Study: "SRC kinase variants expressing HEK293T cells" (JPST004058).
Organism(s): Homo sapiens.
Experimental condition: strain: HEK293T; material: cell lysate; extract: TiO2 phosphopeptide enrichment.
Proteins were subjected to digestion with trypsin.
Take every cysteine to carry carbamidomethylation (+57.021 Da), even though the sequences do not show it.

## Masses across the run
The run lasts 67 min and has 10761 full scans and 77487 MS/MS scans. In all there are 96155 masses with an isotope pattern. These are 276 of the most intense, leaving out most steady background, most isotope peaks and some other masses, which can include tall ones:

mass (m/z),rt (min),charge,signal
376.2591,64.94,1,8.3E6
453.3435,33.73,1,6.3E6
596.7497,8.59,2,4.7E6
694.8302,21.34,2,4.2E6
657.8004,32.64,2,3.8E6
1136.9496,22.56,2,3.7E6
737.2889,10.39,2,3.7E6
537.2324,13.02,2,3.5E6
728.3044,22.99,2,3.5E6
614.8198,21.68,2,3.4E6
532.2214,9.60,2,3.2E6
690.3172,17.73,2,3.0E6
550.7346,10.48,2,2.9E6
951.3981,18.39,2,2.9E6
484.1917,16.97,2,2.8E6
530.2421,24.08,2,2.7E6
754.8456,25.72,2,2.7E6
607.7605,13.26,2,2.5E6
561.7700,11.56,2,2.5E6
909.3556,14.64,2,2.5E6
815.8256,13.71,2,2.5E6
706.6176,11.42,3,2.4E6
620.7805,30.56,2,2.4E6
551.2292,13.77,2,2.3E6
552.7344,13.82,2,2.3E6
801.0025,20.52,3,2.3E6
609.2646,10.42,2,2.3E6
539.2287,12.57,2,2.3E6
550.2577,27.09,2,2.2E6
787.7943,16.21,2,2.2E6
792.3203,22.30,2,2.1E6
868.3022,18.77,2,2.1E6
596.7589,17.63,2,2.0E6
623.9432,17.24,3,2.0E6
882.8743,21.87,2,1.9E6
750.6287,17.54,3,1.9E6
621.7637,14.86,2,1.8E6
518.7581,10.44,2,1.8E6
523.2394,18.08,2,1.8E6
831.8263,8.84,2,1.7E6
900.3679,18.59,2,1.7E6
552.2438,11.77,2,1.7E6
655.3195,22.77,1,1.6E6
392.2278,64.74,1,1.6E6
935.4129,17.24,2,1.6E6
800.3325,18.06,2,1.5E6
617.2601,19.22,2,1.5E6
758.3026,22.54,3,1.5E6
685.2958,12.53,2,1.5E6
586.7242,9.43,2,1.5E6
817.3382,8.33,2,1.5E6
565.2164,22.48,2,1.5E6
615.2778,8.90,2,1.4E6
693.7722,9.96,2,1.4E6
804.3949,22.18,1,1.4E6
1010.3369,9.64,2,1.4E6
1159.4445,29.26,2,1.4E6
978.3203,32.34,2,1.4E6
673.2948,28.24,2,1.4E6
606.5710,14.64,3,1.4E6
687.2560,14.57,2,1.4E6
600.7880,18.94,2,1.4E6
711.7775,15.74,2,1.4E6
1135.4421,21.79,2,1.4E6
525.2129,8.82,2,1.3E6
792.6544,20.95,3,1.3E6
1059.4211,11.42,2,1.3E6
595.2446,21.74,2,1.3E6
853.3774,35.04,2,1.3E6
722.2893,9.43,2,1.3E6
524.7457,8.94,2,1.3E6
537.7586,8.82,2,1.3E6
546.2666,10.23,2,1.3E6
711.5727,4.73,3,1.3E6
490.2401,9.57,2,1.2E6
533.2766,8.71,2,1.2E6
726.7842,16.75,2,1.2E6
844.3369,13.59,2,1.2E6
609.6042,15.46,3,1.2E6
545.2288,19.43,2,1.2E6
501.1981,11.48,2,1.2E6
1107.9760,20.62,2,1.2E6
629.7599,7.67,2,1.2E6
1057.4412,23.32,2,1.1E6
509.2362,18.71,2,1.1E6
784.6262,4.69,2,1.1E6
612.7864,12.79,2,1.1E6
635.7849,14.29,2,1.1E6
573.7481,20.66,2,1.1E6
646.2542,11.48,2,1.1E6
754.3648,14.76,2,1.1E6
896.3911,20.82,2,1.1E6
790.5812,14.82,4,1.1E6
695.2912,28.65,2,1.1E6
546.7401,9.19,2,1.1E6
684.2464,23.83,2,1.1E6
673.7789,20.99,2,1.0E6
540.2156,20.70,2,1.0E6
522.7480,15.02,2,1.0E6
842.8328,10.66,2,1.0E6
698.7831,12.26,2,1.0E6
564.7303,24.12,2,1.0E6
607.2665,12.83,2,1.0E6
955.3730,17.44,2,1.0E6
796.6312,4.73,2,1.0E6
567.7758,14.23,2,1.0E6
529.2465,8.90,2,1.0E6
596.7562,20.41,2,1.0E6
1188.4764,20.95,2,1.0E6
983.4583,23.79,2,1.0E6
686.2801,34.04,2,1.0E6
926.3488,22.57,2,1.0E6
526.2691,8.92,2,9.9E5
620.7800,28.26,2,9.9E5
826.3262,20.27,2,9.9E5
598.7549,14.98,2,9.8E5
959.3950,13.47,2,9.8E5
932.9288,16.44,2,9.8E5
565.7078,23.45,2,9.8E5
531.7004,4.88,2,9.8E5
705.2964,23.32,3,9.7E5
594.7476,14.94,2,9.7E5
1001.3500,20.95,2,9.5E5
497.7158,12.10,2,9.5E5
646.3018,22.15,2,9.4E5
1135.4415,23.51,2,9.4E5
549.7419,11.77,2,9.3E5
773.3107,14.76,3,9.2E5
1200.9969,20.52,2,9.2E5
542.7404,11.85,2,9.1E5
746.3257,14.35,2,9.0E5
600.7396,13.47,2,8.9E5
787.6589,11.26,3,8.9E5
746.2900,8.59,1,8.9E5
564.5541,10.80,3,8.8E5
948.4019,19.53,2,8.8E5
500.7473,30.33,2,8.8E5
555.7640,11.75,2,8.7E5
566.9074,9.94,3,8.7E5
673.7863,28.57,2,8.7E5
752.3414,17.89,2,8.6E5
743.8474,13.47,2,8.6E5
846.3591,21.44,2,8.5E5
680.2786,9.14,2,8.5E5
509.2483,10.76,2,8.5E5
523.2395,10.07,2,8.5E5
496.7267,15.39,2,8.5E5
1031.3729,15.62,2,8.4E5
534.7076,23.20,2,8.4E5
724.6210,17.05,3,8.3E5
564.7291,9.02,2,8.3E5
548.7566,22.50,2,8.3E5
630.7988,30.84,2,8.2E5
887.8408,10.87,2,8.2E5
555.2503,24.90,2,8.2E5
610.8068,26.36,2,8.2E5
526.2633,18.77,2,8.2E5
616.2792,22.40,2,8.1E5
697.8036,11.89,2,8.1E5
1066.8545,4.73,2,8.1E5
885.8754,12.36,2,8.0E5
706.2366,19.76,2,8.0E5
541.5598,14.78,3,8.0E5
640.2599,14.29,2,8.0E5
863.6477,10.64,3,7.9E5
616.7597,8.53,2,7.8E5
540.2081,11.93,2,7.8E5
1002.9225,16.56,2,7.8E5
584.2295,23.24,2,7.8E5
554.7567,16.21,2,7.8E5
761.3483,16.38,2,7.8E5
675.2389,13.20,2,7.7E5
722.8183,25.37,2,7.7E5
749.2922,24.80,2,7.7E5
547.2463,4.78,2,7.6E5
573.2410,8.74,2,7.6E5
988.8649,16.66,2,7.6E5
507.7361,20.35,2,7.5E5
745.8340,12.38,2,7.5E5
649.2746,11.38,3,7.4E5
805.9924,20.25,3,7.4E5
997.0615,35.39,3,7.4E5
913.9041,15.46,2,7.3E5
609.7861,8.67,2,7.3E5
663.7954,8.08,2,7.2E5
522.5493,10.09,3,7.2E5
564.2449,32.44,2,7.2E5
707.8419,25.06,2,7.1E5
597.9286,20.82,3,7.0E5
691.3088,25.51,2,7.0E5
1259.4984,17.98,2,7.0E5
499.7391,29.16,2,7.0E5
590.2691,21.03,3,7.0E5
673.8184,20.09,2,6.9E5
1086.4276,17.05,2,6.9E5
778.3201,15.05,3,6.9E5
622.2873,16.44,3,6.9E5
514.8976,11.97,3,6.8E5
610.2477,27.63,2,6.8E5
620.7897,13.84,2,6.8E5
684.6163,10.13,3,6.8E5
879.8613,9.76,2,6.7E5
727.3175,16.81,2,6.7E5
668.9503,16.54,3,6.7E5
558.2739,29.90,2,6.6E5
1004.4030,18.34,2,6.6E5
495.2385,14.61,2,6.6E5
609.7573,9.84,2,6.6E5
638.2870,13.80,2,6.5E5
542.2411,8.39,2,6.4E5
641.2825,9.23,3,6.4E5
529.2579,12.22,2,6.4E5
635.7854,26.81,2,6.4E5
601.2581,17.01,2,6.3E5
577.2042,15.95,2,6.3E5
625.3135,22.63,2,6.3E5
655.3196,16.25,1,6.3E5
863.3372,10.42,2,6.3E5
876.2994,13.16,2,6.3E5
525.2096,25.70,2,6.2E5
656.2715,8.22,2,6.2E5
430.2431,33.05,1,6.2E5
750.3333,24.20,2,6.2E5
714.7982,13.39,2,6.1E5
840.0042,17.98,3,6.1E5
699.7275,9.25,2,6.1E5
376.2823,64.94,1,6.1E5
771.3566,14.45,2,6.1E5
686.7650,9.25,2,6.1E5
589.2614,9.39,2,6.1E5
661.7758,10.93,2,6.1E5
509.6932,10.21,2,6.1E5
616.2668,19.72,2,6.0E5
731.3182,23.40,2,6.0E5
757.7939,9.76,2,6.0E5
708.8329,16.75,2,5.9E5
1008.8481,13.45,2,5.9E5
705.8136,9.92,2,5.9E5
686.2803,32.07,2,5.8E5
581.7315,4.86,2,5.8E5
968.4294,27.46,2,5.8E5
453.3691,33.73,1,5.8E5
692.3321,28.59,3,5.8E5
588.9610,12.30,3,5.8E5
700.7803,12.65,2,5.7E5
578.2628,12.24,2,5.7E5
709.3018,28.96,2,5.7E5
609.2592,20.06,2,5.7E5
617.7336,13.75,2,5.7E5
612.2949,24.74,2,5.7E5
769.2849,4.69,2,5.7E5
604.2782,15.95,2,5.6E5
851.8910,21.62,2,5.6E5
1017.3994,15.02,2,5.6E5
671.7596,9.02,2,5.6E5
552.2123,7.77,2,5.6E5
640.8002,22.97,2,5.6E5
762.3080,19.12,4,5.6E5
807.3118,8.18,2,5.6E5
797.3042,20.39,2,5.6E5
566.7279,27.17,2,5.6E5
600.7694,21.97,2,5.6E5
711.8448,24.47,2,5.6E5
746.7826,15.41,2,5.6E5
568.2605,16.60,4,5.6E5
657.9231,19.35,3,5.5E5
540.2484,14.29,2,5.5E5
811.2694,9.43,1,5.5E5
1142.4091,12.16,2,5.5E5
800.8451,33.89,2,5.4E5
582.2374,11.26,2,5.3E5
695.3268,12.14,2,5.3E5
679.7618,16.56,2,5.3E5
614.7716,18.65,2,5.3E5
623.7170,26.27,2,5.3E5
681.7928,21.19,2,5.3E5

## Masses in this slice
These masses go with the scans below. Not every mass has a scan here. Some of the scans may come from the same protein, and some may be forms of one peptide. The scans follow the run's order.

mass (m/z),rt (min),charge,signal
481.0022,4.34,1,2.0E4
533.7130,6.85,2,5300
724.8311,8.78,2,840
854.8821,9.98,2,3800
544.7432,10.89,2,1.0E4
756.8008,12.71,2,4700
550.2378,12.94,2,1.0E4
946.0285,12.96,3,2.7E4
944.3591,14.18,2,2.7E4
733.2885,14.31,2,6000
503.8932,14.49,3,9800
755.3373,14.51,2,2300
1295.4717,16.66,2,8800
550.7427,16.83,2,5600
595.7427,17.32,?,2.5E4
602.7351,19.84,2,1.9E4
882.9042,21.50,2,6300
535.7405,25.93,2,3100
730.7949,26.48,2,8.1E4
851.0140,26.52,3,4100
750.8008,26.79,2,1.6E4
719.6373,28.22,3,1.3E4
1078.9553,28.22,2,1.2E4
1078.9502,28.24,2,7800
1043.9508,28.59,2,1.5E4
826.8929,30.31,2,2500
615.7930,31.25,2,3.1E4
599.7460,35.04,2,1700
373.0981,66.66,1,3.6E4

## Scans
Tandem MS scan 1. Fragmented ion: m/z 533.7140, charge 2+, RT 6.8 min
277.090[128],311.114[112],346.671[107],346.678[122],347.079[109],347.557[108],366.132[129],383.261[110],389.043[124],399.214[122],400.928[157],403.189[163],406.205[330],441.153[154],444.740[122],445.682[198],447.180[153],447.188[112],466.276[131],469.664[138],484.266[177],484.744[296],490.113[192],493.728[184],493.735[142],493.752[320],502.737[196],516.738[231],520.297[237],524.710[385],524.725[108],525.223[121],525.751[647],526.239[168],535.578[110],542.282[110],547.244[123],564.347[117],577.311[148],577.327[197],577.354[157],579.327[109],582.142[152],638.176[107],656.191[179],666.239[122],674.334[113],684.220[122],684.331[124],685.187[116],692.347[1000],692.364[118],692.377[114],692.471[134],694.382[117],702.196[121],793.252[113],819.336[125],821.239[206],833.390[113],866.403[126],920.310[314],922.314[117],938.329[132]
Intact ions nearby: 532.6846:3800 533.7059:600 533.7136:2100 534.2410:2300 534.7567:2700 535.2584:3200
Peptide candidates: {"Y[+79.9663]MDGHHVK": 0.99}
Peak labels:
692.347  y6
524.710  parent-H2O++
920.310  b7
520.297  y4
821.239  b6
577.327  y5
490.113  b3
403.189  y7-H2O++
441.153  internal MDGH
346.678  y6++
674.334  y6-H2O
793.252  a6
347.079  a2

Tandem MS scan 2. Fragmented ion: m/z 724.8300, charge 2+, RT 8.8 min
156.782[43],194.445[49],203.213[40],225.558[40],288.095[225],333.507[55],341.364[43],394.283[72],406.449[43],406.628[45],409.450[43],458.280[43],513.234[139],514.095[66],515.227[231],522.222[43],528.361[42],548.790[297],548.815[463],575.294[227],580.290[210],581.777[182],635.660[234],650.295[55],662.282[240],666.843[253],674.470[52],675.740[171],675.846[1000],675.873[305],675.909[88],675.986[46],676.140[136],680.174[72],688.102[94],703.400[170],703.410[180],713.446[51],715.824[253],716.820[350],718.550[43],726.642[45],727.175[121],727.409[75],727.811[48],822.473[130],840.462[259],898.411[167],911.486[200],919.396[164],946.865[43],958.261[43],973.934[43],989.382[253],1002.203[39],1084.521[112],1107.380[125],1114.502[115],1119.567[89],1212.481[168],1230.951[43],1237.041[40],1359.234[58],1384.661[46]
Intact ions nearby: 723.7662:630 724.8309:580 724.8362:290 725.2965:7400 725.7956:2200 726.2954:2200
Peptide candidates: {"ANS[+79.9663]GQAHKDEALK": 0.99}
Peak labels:
675.846  parent-H3PO4++
548.790  y10++
840.462  y7
715.824  parent-H2O++
989.382  b9
575.294  y5
911.486  y8
703.400  y6

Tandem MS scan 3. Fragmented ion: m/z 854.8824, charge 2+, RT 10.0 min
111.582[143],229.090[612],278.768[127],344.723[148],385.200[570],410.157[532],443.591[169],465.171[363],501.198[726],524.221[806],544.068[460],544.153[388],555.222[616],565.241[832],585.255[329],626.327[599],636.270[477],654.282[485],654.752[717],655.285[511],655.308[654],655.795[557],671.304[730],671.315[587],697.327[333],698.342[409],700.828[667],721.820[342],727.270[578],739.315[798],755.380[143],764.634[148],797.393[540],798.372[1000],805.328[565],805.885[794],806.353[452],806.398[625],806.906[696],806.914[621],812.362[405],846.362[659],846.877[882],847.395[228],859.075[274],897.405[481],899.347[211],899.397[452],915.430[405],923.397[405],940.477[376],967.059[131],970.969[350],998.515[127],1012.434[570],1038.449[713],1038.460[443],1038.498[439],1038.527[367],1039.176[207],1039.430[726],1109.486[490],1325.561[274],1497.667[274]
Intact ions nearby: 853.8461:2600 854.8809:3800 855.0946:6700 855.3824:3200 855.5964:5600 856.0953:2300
Peptide candidates: {"VNNGNTAPEDSS[+79.9663]PAKK": 0.55, "VNNGNTAPEDS[+79.9663]SPAKK": 0.30}
Same sequence; the site is what is uncertain.
Peak labels (top candidate):
739.315  y14-H2O++
805.885  parent-H3PO4++
1038.449  y9
846.362  parent-NH3++
671.315  b7
1012.434  b10
1109.486  y10
654.282  b7-NH3
897.405  b9
812.362  y7
940.477  y9-H3PO4
697.327  y6

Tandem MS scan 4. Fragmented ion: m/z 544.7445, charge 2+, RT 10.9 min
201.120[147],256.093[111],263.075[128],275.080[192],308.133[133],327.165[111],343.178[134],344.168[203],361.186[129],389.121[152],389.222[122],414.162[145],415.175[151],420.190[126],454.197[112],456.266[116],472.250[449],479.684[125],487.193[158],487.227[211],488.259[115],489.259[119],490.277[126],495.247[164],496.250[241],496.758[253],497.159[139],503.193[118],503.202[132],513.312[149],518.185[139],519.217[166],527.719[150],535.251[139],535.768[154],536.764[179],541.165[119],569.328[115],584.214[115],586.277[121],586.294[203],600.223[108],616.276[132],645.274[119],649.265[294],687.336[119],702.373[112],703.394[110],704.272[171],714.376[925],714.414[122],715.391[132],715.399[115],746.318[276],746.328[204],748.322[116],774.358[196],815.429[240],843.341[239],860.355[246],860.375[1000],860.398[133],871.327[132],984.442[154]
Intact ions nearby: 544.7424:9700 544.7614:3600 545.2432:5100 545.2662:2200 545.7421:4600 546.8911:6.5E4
Peptide candidates: {"DLNCNPNNK": 0.99}
Peak labels:
860.375  y7
472.250  y4
843.341  y7-NH3
487.227  y8++
746.328  y6
586.294  y5
201.120  a2
503.193  b4

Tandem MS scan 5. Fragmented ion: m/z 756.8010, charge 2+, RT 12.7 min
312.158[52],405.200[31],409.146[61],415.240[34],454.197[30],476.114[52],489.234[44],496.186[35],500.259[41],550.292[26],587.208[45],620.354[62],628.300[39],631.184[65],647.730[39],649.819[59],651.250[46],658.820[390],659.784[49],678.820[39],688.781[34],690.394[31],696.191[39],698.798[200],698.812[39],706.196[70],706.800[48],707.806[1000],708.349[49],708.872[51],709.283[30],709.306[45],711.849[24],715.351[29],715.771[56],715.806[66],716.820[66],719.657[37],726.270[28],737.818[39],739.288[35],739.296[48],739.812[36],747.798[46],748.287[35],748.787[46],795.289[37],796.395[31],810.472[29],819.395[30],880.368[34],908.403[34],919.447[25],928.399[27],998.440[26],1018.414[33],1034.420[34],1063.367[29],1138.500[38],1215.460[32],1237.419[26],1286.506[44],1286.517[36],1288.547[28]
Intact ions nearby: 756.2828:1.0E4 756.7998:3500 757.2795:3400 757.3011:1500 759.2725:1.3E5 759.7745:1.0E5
Peptide candidates: {"KAES[+79.9663]TESIGSS[+79.9663]EK": 0.40, "KAES[+79.9663]TESIGS[+79.9663]SEK": 0.40, "KAES[+79.9663]TES[+79.9663]IGSSEK": 0.15}
Same sequence; the site is what is uncertain.
Peak labels (top candidate):
707.806  parent-H3PO4++
312.158  b3-NH3
747.798  parent-H2O++
748.787  parent-NH3++ M+1
587.208  y5
489.234  y5-H3PO4
628.300  b6-H3PO4
795.289  b7-H2O
1286.517  y12-H3PO4
496.186  b4
748.287  parent-NH3++
1215.460  y11-H3PO4
726.270  b6
1237.419  b11
919.447  y9-H3PO4

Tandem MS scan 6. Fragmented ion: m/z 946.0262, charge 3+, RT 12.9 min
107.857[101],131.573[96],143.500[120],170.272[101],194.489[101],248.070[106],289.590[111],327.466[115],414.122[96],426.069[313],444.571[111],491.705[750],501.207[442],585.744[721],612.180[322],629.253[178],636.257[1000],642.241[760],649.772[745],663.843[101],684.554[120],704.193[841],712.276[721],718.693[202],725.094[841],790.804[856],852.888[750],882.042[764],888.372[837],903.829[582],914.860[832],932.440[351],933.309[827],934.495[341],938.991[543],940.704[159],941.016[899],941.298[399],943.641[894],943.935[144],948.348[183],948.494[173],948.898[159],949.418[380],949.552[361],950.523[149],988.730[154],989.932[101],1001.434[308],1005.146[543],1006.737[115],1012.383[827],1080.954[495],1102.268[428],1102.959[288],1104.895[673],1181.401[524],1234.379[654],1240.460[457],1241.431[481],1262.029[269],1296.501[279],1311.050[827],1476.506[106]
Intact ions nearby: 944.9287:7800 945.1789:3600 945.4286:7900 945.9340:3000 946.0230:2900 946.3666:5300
Peptide candidates: {"NDRDQHTDSTQSANS[+79.9663]SPDEDT[+79.9663]EVK": 0.35, "NDRDQHTDSTQSANS[+79.9663]S[+79.9663]PDEDTEVK": 0.25, "NDRDQHTDSTQSANSS[+79.9663]PDEDT[+79.9663]EVK": 0.20, "NDRDQHTDSTQS[+79.9663]ANSS[+79.9663]PDEDTEVK": 0.05}
Same sequence; the site is what is uncertain.
Peak labels (top candidate):
1012.383  y8
491.705  b8++
649.772  b11++
585.744  b10++
903.829  b16-H2O++
501.207  b4
1001.434  y9-H3PO4
1296.501  b23-H3PO4++
629.253  b5

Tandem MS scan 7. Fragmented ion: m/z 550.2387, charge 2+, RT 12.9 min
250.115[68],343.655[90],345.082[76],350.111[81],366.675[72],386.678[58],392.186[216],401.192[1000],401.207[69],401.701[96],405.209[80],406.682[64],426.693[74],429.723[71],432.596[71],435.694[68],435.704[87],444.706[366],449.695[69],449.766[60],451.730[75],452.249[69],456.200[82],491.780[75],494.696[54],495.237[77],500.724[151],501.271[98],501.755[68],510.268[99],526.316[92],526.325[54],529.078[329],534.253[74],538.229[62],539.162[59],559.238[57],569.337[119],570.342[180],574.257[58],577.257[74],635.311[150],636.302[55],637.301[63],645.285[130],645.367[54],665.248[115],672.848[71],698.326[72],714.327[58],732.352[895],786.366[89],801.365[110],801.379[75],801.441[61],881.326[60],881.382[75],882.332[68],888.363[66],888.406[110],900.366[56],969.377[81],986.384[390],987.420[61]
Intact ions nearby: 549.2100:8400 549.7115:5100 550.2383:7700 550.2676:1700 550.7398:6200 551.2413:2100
Peptide candidates: {"ISS[+79.9663]PTETER": 0.98}
Peak labels:
401.192  y7-H3PO4++
732.352  y6
986.384  y8
444.706  y8-H3PO4++
888.406  y8-H3PO4
350.111  b3-H2O
405.209  y3
801.379  y7-H3PO4
534.253  y4
882.332  y7-NH3

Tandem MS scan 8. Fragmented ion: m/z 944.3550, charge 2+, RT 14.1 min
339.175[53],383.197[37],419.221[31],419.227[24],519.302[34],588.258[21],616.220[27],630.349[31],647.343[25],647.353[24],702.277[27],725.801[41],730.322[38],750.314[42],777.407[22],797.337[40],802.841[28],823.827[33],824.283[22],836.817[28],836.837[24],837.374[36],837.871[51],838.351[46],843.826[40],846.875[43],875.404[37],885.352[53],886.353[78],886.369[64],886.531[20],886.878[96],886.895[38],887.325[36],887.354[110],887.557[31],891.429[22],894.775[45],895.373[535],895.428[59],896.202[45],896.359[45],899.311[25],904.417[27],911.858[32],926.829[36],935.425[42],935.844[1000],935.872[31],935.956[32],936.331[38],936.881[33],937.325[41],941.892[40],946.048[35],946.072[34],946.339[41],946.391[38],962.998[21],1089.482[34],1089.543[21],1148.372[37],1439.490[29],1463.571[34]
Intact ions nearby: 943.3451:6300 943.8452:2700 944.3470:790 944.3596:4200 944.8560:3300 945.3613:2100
Peptide candidates: {"QINYKEDS[+79.9663]ES[+79.9663]DGSQK": 0.70, "QINYKEDS[+79.9663]ESDGS[+79.9663]QK": 0.10, "QINYKEDSES[+79.9663]DGS[+79.9663]QK": 0.05}
Same sequence; the site is what is uncertain.
Peak labels (top candidate):
935.844  parent-NH3++
895.373  parent-H3PO4++
1089.482  b9-H3PO4
899.311  y8-H3PO4
419.227  y4
647.353  b5
891.429  b7

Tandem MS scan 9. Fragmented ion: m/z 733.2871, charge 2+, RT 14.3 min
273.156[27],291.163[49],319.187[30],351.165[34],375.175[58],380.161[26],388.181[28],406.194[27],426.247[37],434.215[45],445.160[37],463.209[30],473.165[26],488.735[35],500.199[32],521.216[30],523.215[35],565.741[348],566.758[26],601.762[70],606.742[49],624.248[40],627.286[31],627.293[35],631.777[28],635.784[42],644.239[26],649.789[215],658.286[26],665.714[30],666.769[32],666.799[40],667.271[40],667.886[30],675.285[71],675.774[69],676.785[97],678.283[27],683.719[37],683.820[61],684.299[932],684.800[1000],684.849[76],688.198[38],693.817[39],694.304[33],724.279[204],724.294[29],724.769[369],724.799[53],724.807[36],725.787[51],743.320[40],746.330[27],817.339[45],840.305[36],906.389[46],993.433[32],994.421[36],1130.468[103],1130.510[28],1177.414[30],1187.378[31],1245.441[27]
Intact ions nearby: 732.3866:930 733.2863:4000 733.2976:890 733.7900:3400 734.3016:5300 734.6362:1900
Peptide candidates: {"S[+79.9663]PAHSYSSYDSGK": 0.99}
Peak labels:
684.800  parent-H3PO4++ M+1
684.299  parent-H3PO4++
724.769  parent-NH3++
565.741  y10++
649.789  y12++
724.279  parent-H2O++
1130.468  y10
375.175  b4-H3PO4
291.163  y3
906.389  y8
743.320  y7
993.433  y9
388.181  y4-H2O
273.156  y3-H2O
406.194  y4

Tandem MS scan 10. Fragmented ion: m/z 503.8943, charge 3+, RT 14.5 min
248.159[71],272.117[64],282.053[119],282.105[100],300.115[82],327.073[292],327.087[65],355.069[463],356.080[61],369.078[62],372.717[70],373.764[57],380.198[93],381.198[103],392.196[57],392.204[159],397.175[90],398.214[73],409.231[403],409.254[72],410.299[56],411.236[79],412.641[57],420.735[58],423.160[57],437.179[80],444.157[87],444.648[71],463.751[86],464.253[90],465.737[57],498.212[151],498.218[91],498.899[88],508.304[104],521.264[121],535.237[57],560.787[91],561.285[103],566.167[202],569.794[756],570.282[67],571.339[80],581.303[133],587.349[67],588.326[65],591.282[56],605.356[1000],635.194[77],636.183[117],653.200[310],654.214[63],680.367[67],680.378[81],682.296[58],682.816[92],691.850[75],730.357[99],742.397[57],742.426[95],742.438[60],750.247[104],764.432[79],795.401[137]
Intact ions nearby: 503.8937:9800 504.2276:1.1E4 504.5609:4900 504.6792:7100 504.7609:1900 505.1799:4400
Peptide candidates: {"QY[+79.9663]PDSPHPVPHR": 0.99}
Peak labels:
605.356  y5
569.794  y10++
355.069  b2-NH3
409.231  y3
653.200  b5-H2O
566.167  b4-H2O
392.204  y3-NH3
521.264  y9++
508.304  y4
750.247  b6-H2O
561.285  y10-NH3++
380.198  y10+++
498.218  parent-NH3+++
560.787  y10-H2O++
464.253  y8++ M+1
397.175  internal PDSP
444.157  b7-H2O++
463.751  y8++
437.179  internal DSPH
444.648  b7-NH3++
588.326  y5-NH3
682.296  y11-H2O++
742.397  y6

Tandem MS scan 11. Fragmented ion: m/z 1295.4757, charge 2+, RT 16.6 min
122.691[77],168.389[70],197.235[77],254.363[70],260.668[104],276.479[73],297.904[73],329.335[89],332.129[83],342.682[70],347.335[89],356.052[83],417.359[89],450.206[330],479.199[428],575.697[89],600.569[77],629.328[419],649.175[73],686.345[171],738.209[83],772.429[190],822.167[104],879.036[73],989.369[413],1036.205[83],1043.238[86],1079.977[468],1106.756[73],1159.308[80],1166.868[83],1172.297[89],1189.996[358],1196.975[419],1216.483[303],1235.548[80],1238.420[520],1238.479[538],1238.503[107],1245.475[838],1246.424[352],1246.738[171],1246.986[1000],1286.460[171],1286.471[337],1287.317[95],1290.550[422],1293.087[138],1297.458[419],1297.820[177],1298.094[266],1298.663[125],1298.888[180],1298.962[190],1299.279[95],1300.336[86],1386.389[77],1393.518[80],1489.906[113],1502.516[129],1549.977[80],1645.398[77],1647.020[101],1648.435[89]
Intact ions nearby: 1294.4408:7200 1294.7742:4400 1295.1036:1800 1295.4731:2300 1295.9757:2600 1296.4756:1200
Peptide candidates: {"HTPNTS[+79.9663]DNEGS[+79.9663]DTEVCGPNSPSK": 0.15, "HTPNTSDNEGS[+79.9663]DT[+79.9663]EVCGPNSPSK": 0.10, "HTPNTS[+79.9663]DNEGSDT[+79.9663]EVCGPNSPSK": 0.05, "HT[+79.9663]PNTS[+79.9663]DNEGSDTEVCGPNSPSK": 0.05}
Same sequence; the site is what is uncertain.
Peak labels (top candidate):
1290.550  y12
629.328  y6
1286.471  parent-H2O++
450.206  b4
686.345  y7

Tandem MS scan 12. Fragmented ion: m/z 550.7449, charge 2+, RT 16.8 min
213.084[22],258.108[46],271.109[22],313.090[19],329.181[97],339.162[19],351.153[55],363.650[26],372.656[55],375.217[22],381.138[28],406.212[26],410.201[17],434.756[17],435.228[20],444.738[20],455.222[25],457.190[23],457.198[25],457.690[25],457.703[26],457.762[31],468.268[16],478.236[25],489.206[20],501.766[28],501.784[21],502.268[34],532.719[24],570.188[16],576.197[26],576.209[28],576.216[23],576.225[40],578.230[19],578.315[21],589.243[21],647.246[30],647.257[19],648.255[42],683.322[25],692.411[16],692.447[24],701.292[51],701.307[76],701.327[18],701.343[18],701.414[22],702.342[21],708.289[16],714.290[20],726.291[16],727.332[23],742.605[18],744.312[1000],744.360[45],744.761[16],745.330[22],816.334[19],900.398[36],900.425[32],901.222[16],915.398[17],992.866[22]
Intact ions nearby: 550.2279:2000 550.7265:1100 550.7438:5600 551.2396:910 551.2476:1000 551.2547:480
Peptide candidates: {"AEGVPASAY[+79.9663]R": 0.90, "AEGVPAS[+79.9663]AYR": 0.10}
Same sequence; the site is what is uncertain.
Peak labels (top candidate):
744.312  y6
372.656  y6++
258.108  b3
900.398  y8
363.650  y6-H2O++
576.216  y4
647.257  y5
339.162  b4-H2O
726.291  y6-H2O

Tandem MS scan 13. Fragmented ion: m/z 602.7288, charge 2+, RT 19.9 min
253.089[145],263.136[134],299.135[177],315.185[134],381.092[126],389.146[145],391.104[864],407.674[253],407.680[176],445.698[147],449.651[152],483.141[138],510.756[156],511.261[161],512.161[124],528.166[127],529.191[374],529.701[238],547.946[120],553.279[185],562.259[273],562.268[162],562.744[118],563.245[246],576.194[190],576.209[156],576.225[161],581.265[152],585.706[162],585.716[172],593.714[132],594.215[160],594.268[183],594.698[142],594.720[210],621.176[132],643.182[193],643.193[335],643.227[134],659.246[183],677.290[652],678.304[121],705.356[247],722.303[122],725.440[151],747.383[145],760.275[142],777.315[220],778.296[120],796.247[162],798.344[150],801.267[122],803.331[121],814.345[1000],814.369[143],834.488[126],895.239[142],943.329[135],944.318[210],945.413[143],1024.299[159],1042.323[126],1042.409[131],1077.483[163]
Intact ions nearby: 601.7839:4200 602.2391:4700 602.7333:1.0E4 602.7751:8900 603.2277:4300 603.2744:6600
Peptide candidates: {"FY[+79.9663]HDWNDK": 0.99}
Peak labels:
814.345  y6
391.104  b2
677.290  y5
529.191  y7++
643.193  b4
562.259  y4
594.720  parent-NH3++ M+1
407.680  y6++
594.215  parent-NH3++
943.329  b6
593.714  parent-H2O++
528.166  b3

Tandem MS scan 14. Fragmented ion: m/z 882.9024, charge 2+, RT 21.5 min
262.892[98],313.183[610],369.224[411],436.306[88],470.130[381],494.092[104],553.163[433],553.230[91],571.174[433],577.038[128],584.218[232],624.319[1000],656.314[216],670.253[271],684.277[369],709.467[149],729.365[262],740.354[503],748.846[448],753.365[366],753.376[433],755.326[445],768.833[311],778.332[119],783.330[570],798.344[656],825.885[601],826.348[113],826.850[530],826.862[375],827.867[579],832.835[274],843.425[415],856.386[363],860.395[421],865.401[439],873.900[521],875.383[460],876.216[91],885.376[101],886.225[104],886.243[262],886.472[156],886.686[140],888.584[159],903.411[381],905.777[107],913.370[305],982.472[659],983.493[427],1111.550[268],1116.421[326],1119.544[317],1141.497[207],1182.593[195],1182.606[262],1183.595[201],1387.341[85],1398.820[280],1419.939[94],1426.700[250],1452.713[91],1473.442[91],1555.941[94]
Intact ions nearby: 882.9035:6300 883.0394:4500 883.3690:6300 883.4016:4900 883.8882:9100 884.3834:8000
Peptide candidates: {"LPEY[+79.9663]TVTQESGPAHR": 0.90}
Peak labels:
624.319  y6
982.472  y9
783.330  b6
873.900  parent-H2O++
470.130  internal PEY[+79.9663]
684.277  b5
753.365  y7
768.833  y13-H2O++
670.253  internal PEY[+79.9663]TV
1141.497  b9
1183.595  y11 M+1
1182.593  y11
826.348  y14++

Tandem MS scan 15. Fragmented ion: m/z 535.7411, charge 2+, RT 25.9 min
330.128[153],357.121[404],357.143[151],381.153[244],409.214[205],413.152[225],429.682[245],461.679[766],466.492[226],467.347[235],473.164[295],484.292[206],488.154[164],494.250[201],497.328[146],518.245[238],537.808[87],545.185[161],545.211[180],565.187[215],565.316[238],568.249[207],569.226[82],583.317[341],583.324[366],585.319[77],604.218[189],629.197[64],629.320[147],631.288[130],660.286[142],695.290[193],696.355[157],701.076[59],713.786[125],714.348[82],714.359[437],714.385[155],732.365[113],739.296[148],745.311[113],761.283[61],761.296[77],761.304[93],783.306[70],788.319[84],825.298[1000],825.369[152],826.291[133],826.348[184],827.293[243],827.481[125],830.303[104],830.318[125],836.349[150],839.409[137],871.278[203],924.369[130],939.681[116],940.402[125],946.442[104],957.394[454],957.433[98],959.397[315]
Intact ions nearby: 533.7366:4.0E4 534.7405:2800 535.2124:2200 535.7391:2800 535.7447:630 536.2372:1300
Peptide candidates: {"LY[+79.9663]MGLEHK": 0.99}
Peak labels:
957.394  y7
714.359  y6
357.121  b2
583.317  y5
565.316  y5-H2O
488.154  b3
545.185  b4
696.355  y6-H2O
924.369  b7

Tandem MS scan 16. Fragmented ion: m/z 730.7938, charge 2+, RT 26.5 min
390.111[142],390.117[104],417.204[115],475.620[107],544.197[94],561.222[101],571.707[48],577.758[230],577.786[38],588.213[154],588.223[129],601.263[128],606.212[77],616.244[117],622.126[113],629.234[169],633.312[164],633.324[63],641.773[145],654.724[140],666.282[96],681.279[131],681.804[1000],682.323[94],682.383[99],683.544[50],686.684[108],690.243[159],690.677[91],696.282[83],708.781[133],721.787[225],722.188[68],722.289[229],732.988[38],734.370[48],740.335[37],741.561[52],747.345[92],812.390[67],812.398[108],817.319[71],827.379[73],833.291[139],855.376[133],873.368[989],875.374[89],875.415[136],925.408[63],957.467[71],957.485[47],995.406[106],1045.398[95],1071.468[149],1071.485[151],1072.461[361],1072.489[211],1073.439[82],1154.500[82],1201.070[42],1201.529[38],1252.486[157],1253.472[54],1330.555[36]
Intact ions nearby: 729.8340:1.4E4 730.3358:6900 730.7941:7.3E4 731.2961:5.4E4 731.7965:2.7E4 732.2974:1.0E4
Peptide candidates: {"ENCSPKEEPY[+79.9663]K": 0.60, "ENCS[+79.9663]PKEEPYK": 0.10}
Same sequence; the site is what is uncertain.
Peak labels (top candidate):
681.804  parent-H3PO4++
873.368  y6
722.289  parent-NH3++
721.787  parent-H2O++
588.213  b5
855.376  y6-H2O
616.244  y4
666.282  y10++

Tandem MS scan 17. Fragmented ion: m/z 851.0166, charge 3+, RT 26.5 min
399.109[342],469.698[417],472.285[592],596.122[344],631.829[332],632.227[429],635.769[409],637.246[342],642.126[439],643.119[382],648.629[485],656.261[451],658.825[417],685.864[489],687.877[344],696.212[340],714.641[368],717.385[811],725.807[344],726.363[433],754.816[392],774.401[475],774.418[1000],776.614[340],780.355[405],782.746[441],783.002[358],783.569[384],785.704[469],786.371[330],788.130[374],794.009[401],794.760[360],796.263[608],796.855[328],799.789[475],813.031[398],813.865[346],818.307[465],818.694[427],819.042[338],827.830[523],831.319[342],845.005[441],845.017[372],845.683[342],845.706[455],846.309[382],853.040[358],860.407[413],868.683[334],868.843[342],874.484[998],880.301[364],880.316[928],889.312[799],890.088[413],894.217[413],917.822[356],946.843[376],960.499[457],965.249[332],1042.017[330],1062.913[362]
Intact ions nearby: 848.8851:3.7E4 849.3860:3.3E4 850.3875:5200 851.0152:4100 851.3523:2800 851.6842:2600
Peptide candidates: unidentified

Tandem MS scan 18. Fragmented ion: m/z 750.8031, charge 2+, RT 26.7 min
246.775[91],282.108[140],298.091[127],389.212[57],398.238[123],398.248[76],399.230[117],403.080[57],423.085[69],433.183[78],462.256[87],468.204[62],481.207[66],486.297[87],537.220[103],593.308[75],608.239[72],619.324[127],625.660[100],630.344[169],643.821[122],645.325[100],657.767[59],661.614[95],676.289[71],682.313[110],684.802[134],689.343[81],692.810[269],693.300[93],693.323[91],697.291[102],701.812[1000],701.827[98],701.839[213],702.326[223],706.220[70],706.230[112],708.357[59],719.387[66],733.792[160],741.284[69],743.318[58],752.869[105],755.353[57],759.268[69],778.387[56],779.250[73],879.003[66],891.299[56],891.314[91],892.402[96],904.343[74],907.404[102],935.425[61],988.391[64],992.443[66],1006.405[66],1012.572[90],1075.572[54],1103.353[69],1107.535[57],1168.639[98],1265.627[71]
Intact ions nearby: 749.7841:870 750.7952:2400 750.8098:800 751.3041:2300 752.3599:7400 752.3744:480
Peptide candidates: {"HCGLS[+79.9663]LS[+79.9663]STPPGK": 0.30, "HCGLS[+79.9663]LSS[+79.9663]TPPGK": 0.20, "HCGLSLSS[+79.9663]T[+79.9663]PPGK": 0.15, "HCGLS[+79.9663]LSST[+79.9663]PPGK": 0.10}
Same sequence; the site is what is uncertain.
Peak labels (top candidate):
701.812  parent-H3PO4++
298.091  b2
398.238  y4
537.220  b5-H3PO4
904.343  b8-H3PO4
1103.353  b9
468.204  b4
935.425  y9-H3PO4

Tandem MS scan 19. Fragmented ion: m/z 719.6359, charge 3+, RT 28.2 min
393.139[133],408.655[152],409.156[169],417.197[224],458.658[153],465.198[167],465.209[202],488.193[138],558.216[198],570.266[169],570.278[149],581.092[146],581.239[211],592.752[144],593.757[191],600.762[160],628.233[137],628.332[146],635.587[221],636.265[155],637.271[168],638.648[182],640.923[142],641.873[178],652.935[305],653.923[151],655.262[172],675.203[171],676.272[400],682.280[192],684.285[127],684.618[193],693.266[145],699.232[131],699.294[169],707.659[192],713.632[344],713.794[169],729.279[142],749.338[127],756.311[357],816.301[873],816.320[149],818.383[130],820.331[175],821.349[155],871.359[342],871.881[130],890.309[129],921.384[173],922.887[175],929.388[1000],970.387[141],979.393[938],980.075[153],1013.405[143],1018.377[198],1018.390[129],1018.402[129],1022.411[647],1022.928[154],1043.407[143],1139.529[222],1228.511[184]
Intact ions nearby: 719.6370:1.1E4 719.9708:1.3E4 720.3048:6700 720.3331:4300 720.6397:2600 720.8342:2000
Peptide candidates: {"LSDTTEY[+79.9663]QPILSSY[+79.9663]SHR": 0.99}
Peak labels:
929.388  y7
816.301  y6
1022.411  y16++
713.632  parent-H2O+++
652.935  y15+++
417.197  b4
1139.529  y9
1018.377  b8
1228.511  b10
820.331  y12++
921.384  y14++
570.266  y9++
465.198  y7++
408.655  y6++
1013.405  y16-H2O++
729.279  y5
970.387  y15-NH3++
890.309  b7

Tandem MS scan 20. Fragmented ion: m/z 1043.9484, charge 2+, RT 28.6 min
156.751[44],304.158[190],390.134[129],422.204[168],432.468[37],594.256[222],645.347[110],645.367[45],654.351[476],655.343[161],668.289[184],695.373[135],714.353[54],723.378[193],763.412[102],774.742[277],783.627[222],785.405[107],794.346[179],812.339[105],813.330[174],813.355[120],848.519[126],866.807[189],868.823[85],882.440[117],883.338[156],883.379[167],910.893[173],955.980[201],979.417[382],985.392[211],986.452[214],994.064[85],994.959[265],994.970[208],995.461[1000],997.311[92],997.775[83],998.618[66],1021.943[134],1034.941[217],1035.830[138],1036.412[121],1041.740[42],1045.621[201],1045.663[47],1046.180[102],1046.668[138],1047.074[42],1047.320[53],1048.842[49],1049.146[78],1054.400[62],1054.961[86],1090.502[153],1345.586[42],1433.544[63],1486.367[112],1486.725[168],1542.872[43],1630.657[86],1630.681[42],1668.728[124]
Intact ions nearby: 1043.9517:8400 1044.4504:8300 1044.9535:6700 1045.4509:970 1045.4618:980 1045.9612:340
Peptide candidates: {"TPASTPVSGT[+79.9663]PQAS[+79.9663]PMIER": 0.30, "TPASTPVS[+79.9663]GTPQAS[+79.9663]PMIER": 0.30, "T[+79.9663]PASTPVSGTPQAS[+79.9663]PMIER": 0.20}
Same sequence; the site is what is uncertain.
Peak labels (top candidate):
654.351  b7
979.417  b10
994.959  parent-H3PO4++
1034.941  parent-H2O++
723.378  b8-H2O
304.158  y2
668.289  y12-H3PO4++
883.379  y7
645.347  y5
785.405  y7-H3PO4
812.339  y6
1433.544  y12
714.353  y6-H3PO4

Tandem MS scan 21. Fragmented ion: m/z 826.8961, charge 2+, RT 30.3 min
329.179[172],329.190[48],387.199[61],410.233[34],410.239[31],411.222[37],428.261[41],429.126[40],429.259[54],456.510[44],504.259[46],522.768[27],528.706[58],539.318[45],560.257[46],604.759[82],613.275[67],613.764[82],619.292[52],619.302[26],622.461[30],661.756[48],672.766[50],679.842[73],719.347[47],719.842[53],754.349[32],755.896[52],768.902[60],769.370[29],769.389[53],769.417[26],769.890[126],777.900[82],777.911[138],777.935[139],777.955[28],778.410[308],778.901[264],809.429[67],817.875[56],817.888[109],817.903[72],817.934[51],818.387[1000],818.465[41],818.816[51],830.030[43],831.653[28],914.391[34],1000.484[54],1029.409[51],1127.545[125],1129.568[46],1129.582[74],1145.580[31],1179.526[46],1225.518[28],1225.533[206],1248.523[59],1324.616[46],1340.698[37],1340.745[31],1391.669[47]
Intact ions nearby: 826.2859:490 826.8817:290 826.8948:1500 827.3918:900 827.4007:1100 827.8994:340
Peptide candidates: {"QSLVPVDKS[+79.9663]DDELK": 0.99}
Peak labels:
818.387  parent-NH3++
1225.533  y10
329.179  b3
1127.545  y10-H3PO4
817.888  parent-H2O++
777.900  parent-H3PO4++
604.759  y10-NH3++
613.275  y10++
719.842  y12++ M+1
619.292  y5
1029.409  y8
719.347  y12++
504.259  y4
1324.616  y11
411.222  b4-NH3
914.391  y7
754.349  y13-NH3++
410.239  b4-H2O

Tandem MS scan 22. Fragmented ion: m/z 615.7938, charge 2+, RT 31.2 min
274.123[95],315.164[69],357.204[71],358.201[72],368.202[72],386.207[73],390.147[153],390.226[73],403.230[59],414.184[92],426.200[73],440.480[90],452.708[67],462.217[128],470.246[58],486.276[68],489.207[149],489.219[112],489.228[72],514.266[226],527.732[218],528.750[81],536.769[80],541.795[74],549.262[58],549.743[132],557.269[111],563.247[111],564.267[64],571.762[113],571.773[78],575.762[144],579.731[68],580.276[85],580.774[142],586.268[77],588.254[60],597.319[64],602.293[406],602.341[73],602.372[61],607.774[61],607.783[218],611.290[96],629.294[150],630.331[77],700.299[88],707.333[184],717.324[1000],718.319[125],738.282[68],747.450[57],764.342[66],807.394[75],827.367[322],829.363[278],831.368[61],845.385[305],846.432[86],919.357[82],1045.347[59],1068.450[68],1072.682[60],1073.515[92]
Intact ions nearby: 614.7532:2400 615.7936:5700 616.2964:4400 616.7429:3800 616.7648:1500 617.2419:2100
Peptide candidates: {"ASNLQDLVY[+79.9663]K": 0.99}
Peak labels:
717.324  y5
602.293  y4
827.367  y6-H2O
845.385  y6
514.266  b5
390.147  y2
629.294  b6
489.207  y3
571.762  y9-NH3++
611.290  b6-H2O
414.184  y6-H2O++
700.299  y5-NH3
580.276  y9++
386.207  b4

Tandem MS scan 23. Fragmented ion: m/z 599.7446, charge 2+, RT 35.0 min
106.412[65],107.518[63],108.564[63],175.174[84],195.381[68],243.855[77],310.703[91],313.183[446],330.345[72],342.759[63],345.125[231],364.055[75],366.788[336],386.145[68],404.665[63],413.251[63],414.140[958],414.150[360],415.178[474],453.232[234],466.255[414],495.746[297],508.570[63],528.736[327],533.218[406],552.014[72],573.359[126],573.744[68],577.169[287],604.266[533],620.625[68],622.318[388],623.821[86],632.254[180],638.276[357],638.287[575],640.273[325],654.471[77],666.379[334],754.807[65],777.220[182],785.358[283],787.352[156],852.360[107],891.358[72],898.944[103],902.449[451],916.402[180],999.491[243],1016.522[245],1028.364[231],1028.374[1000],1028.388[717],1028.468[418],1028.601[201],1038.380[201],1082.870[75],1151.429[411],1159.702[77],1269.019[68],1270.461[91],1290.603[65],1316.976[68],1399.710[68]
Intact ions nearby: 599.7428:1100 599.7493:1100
Peptide candidates: {"GIY[+79.9663]FADMSSK": 0.90}
Peak labels:
1028.374  y8
414.140  b3
638.287  y6
785.358  y7
632.254  b5
386.145  a3

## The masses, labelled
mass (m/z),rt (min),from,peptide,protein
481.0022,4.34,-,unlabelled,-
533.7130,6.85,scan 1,Y[+79.9663]MDGHHVK,TIMM50
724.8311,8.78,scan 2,ANS[+79.9663]GQAHKDEALK,AMOTL1
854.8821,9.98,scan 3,VNNGNTAPEDSS[+79.9663]PAKK (site uncertain),PARP2
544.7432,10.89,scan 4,DLNCNPNNK,TBC1D4
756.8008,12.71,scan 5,KAES[+79.9663]TESIGSS[+79.9663]EK (site uncertain),UPF3B
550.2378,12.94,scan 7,ISS[+79.9663]PTETER,S100A11
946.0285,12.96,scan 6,NDRDQHTDSTQSANS[+79.9663]SPDEDT[+79.9663]EVK (site uncertain),KMT2A
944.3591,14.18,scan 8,QINYKEDS[+79.9663]ES[+79.9663]DGSQK (site uncertain),RSF1
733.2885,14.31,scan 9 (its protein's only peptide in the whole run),S[+79.9663]PAHSYSSYDSGK,NOL4 (rests on one peptide)
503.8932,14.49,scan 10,QY[+79.9663]PDSPHPVPHR,RPRD2
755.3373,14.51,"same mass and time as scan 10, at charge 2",QY[+79.9663]PDSPHPVPHR,RPRD2
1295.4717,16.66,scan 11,HTPNTS[+79.9663]DNEGS[+79.9663]DTEVCGPNSPSK (only a guess),"PDZD8, if the peptide is right"
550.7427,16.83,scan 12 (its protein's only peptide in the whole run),AEGVPASAY[+79.9663]R (site uncertain),SPATA2L (rests on one peptide)
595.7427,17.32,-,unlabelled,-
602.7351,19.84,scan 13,FY[+79.9663]HDWNDK,OLA1
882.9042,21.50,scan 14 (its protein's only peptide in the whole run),LPEY[+79.9663]TVTQESGPAHR,TARBP2 (rests on one peptide)
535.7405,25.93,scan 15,LY[+79.9663]MGLEHK,SMYD2
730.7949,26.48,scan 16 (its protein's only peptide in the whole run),ENCSPKEEPY[+79.9663]K (uncertain),"SLC5A3, if the peptide is right (rests on one peptide)"
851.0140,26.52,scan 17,unlabelled,-
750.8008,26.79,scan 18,HCGLS[+79.9663]LS[+79.9663]STPPGK (only a guess),"CENPU, if the peptide is right"
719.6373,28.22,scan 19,LSDTTEY[+79.9663]QPILSSY[+79.9663]SHR,RPRD2
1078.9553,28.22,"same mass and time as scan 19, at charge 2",LSDTTEY[+79.9663]QPILSSY[+79.9663]SHR,RPRD2
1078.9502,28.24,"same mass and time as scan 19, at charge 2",LSDTTEY[+79.9663]QPILSSY[+79.9663]SHR,RPRD2
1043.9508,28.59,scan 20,TPASTPVSGT[+79.9663]PQAS[+79.9663]PMIER (site uncertain),BAIAP2L1
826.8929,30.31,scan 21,QSLVPVDKS[+79.9663]DDELK,FASTKD2
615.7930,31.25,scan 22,ASNLQDLVY[+79.9663]K,SMC2
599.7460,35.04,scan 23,GIY[+79.9663]FADMSSK,PARP2
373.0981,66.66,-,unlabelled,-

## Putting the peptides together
- Scans 3 and 23: 2 peptides of Poly [ADP-ribose] polymerase 2 (PARP2, Q9UGN5). These scans cover residues 23-38 and 460-469 of its 583 residues.
- Scans 10 and 19: 2 peptides of Regulation of nuclear pre-mRNA domain-containing protein 2 (RPRD2, Q5VT52). These scans cover residues 863-879 and 961-972 of its 1461 residues.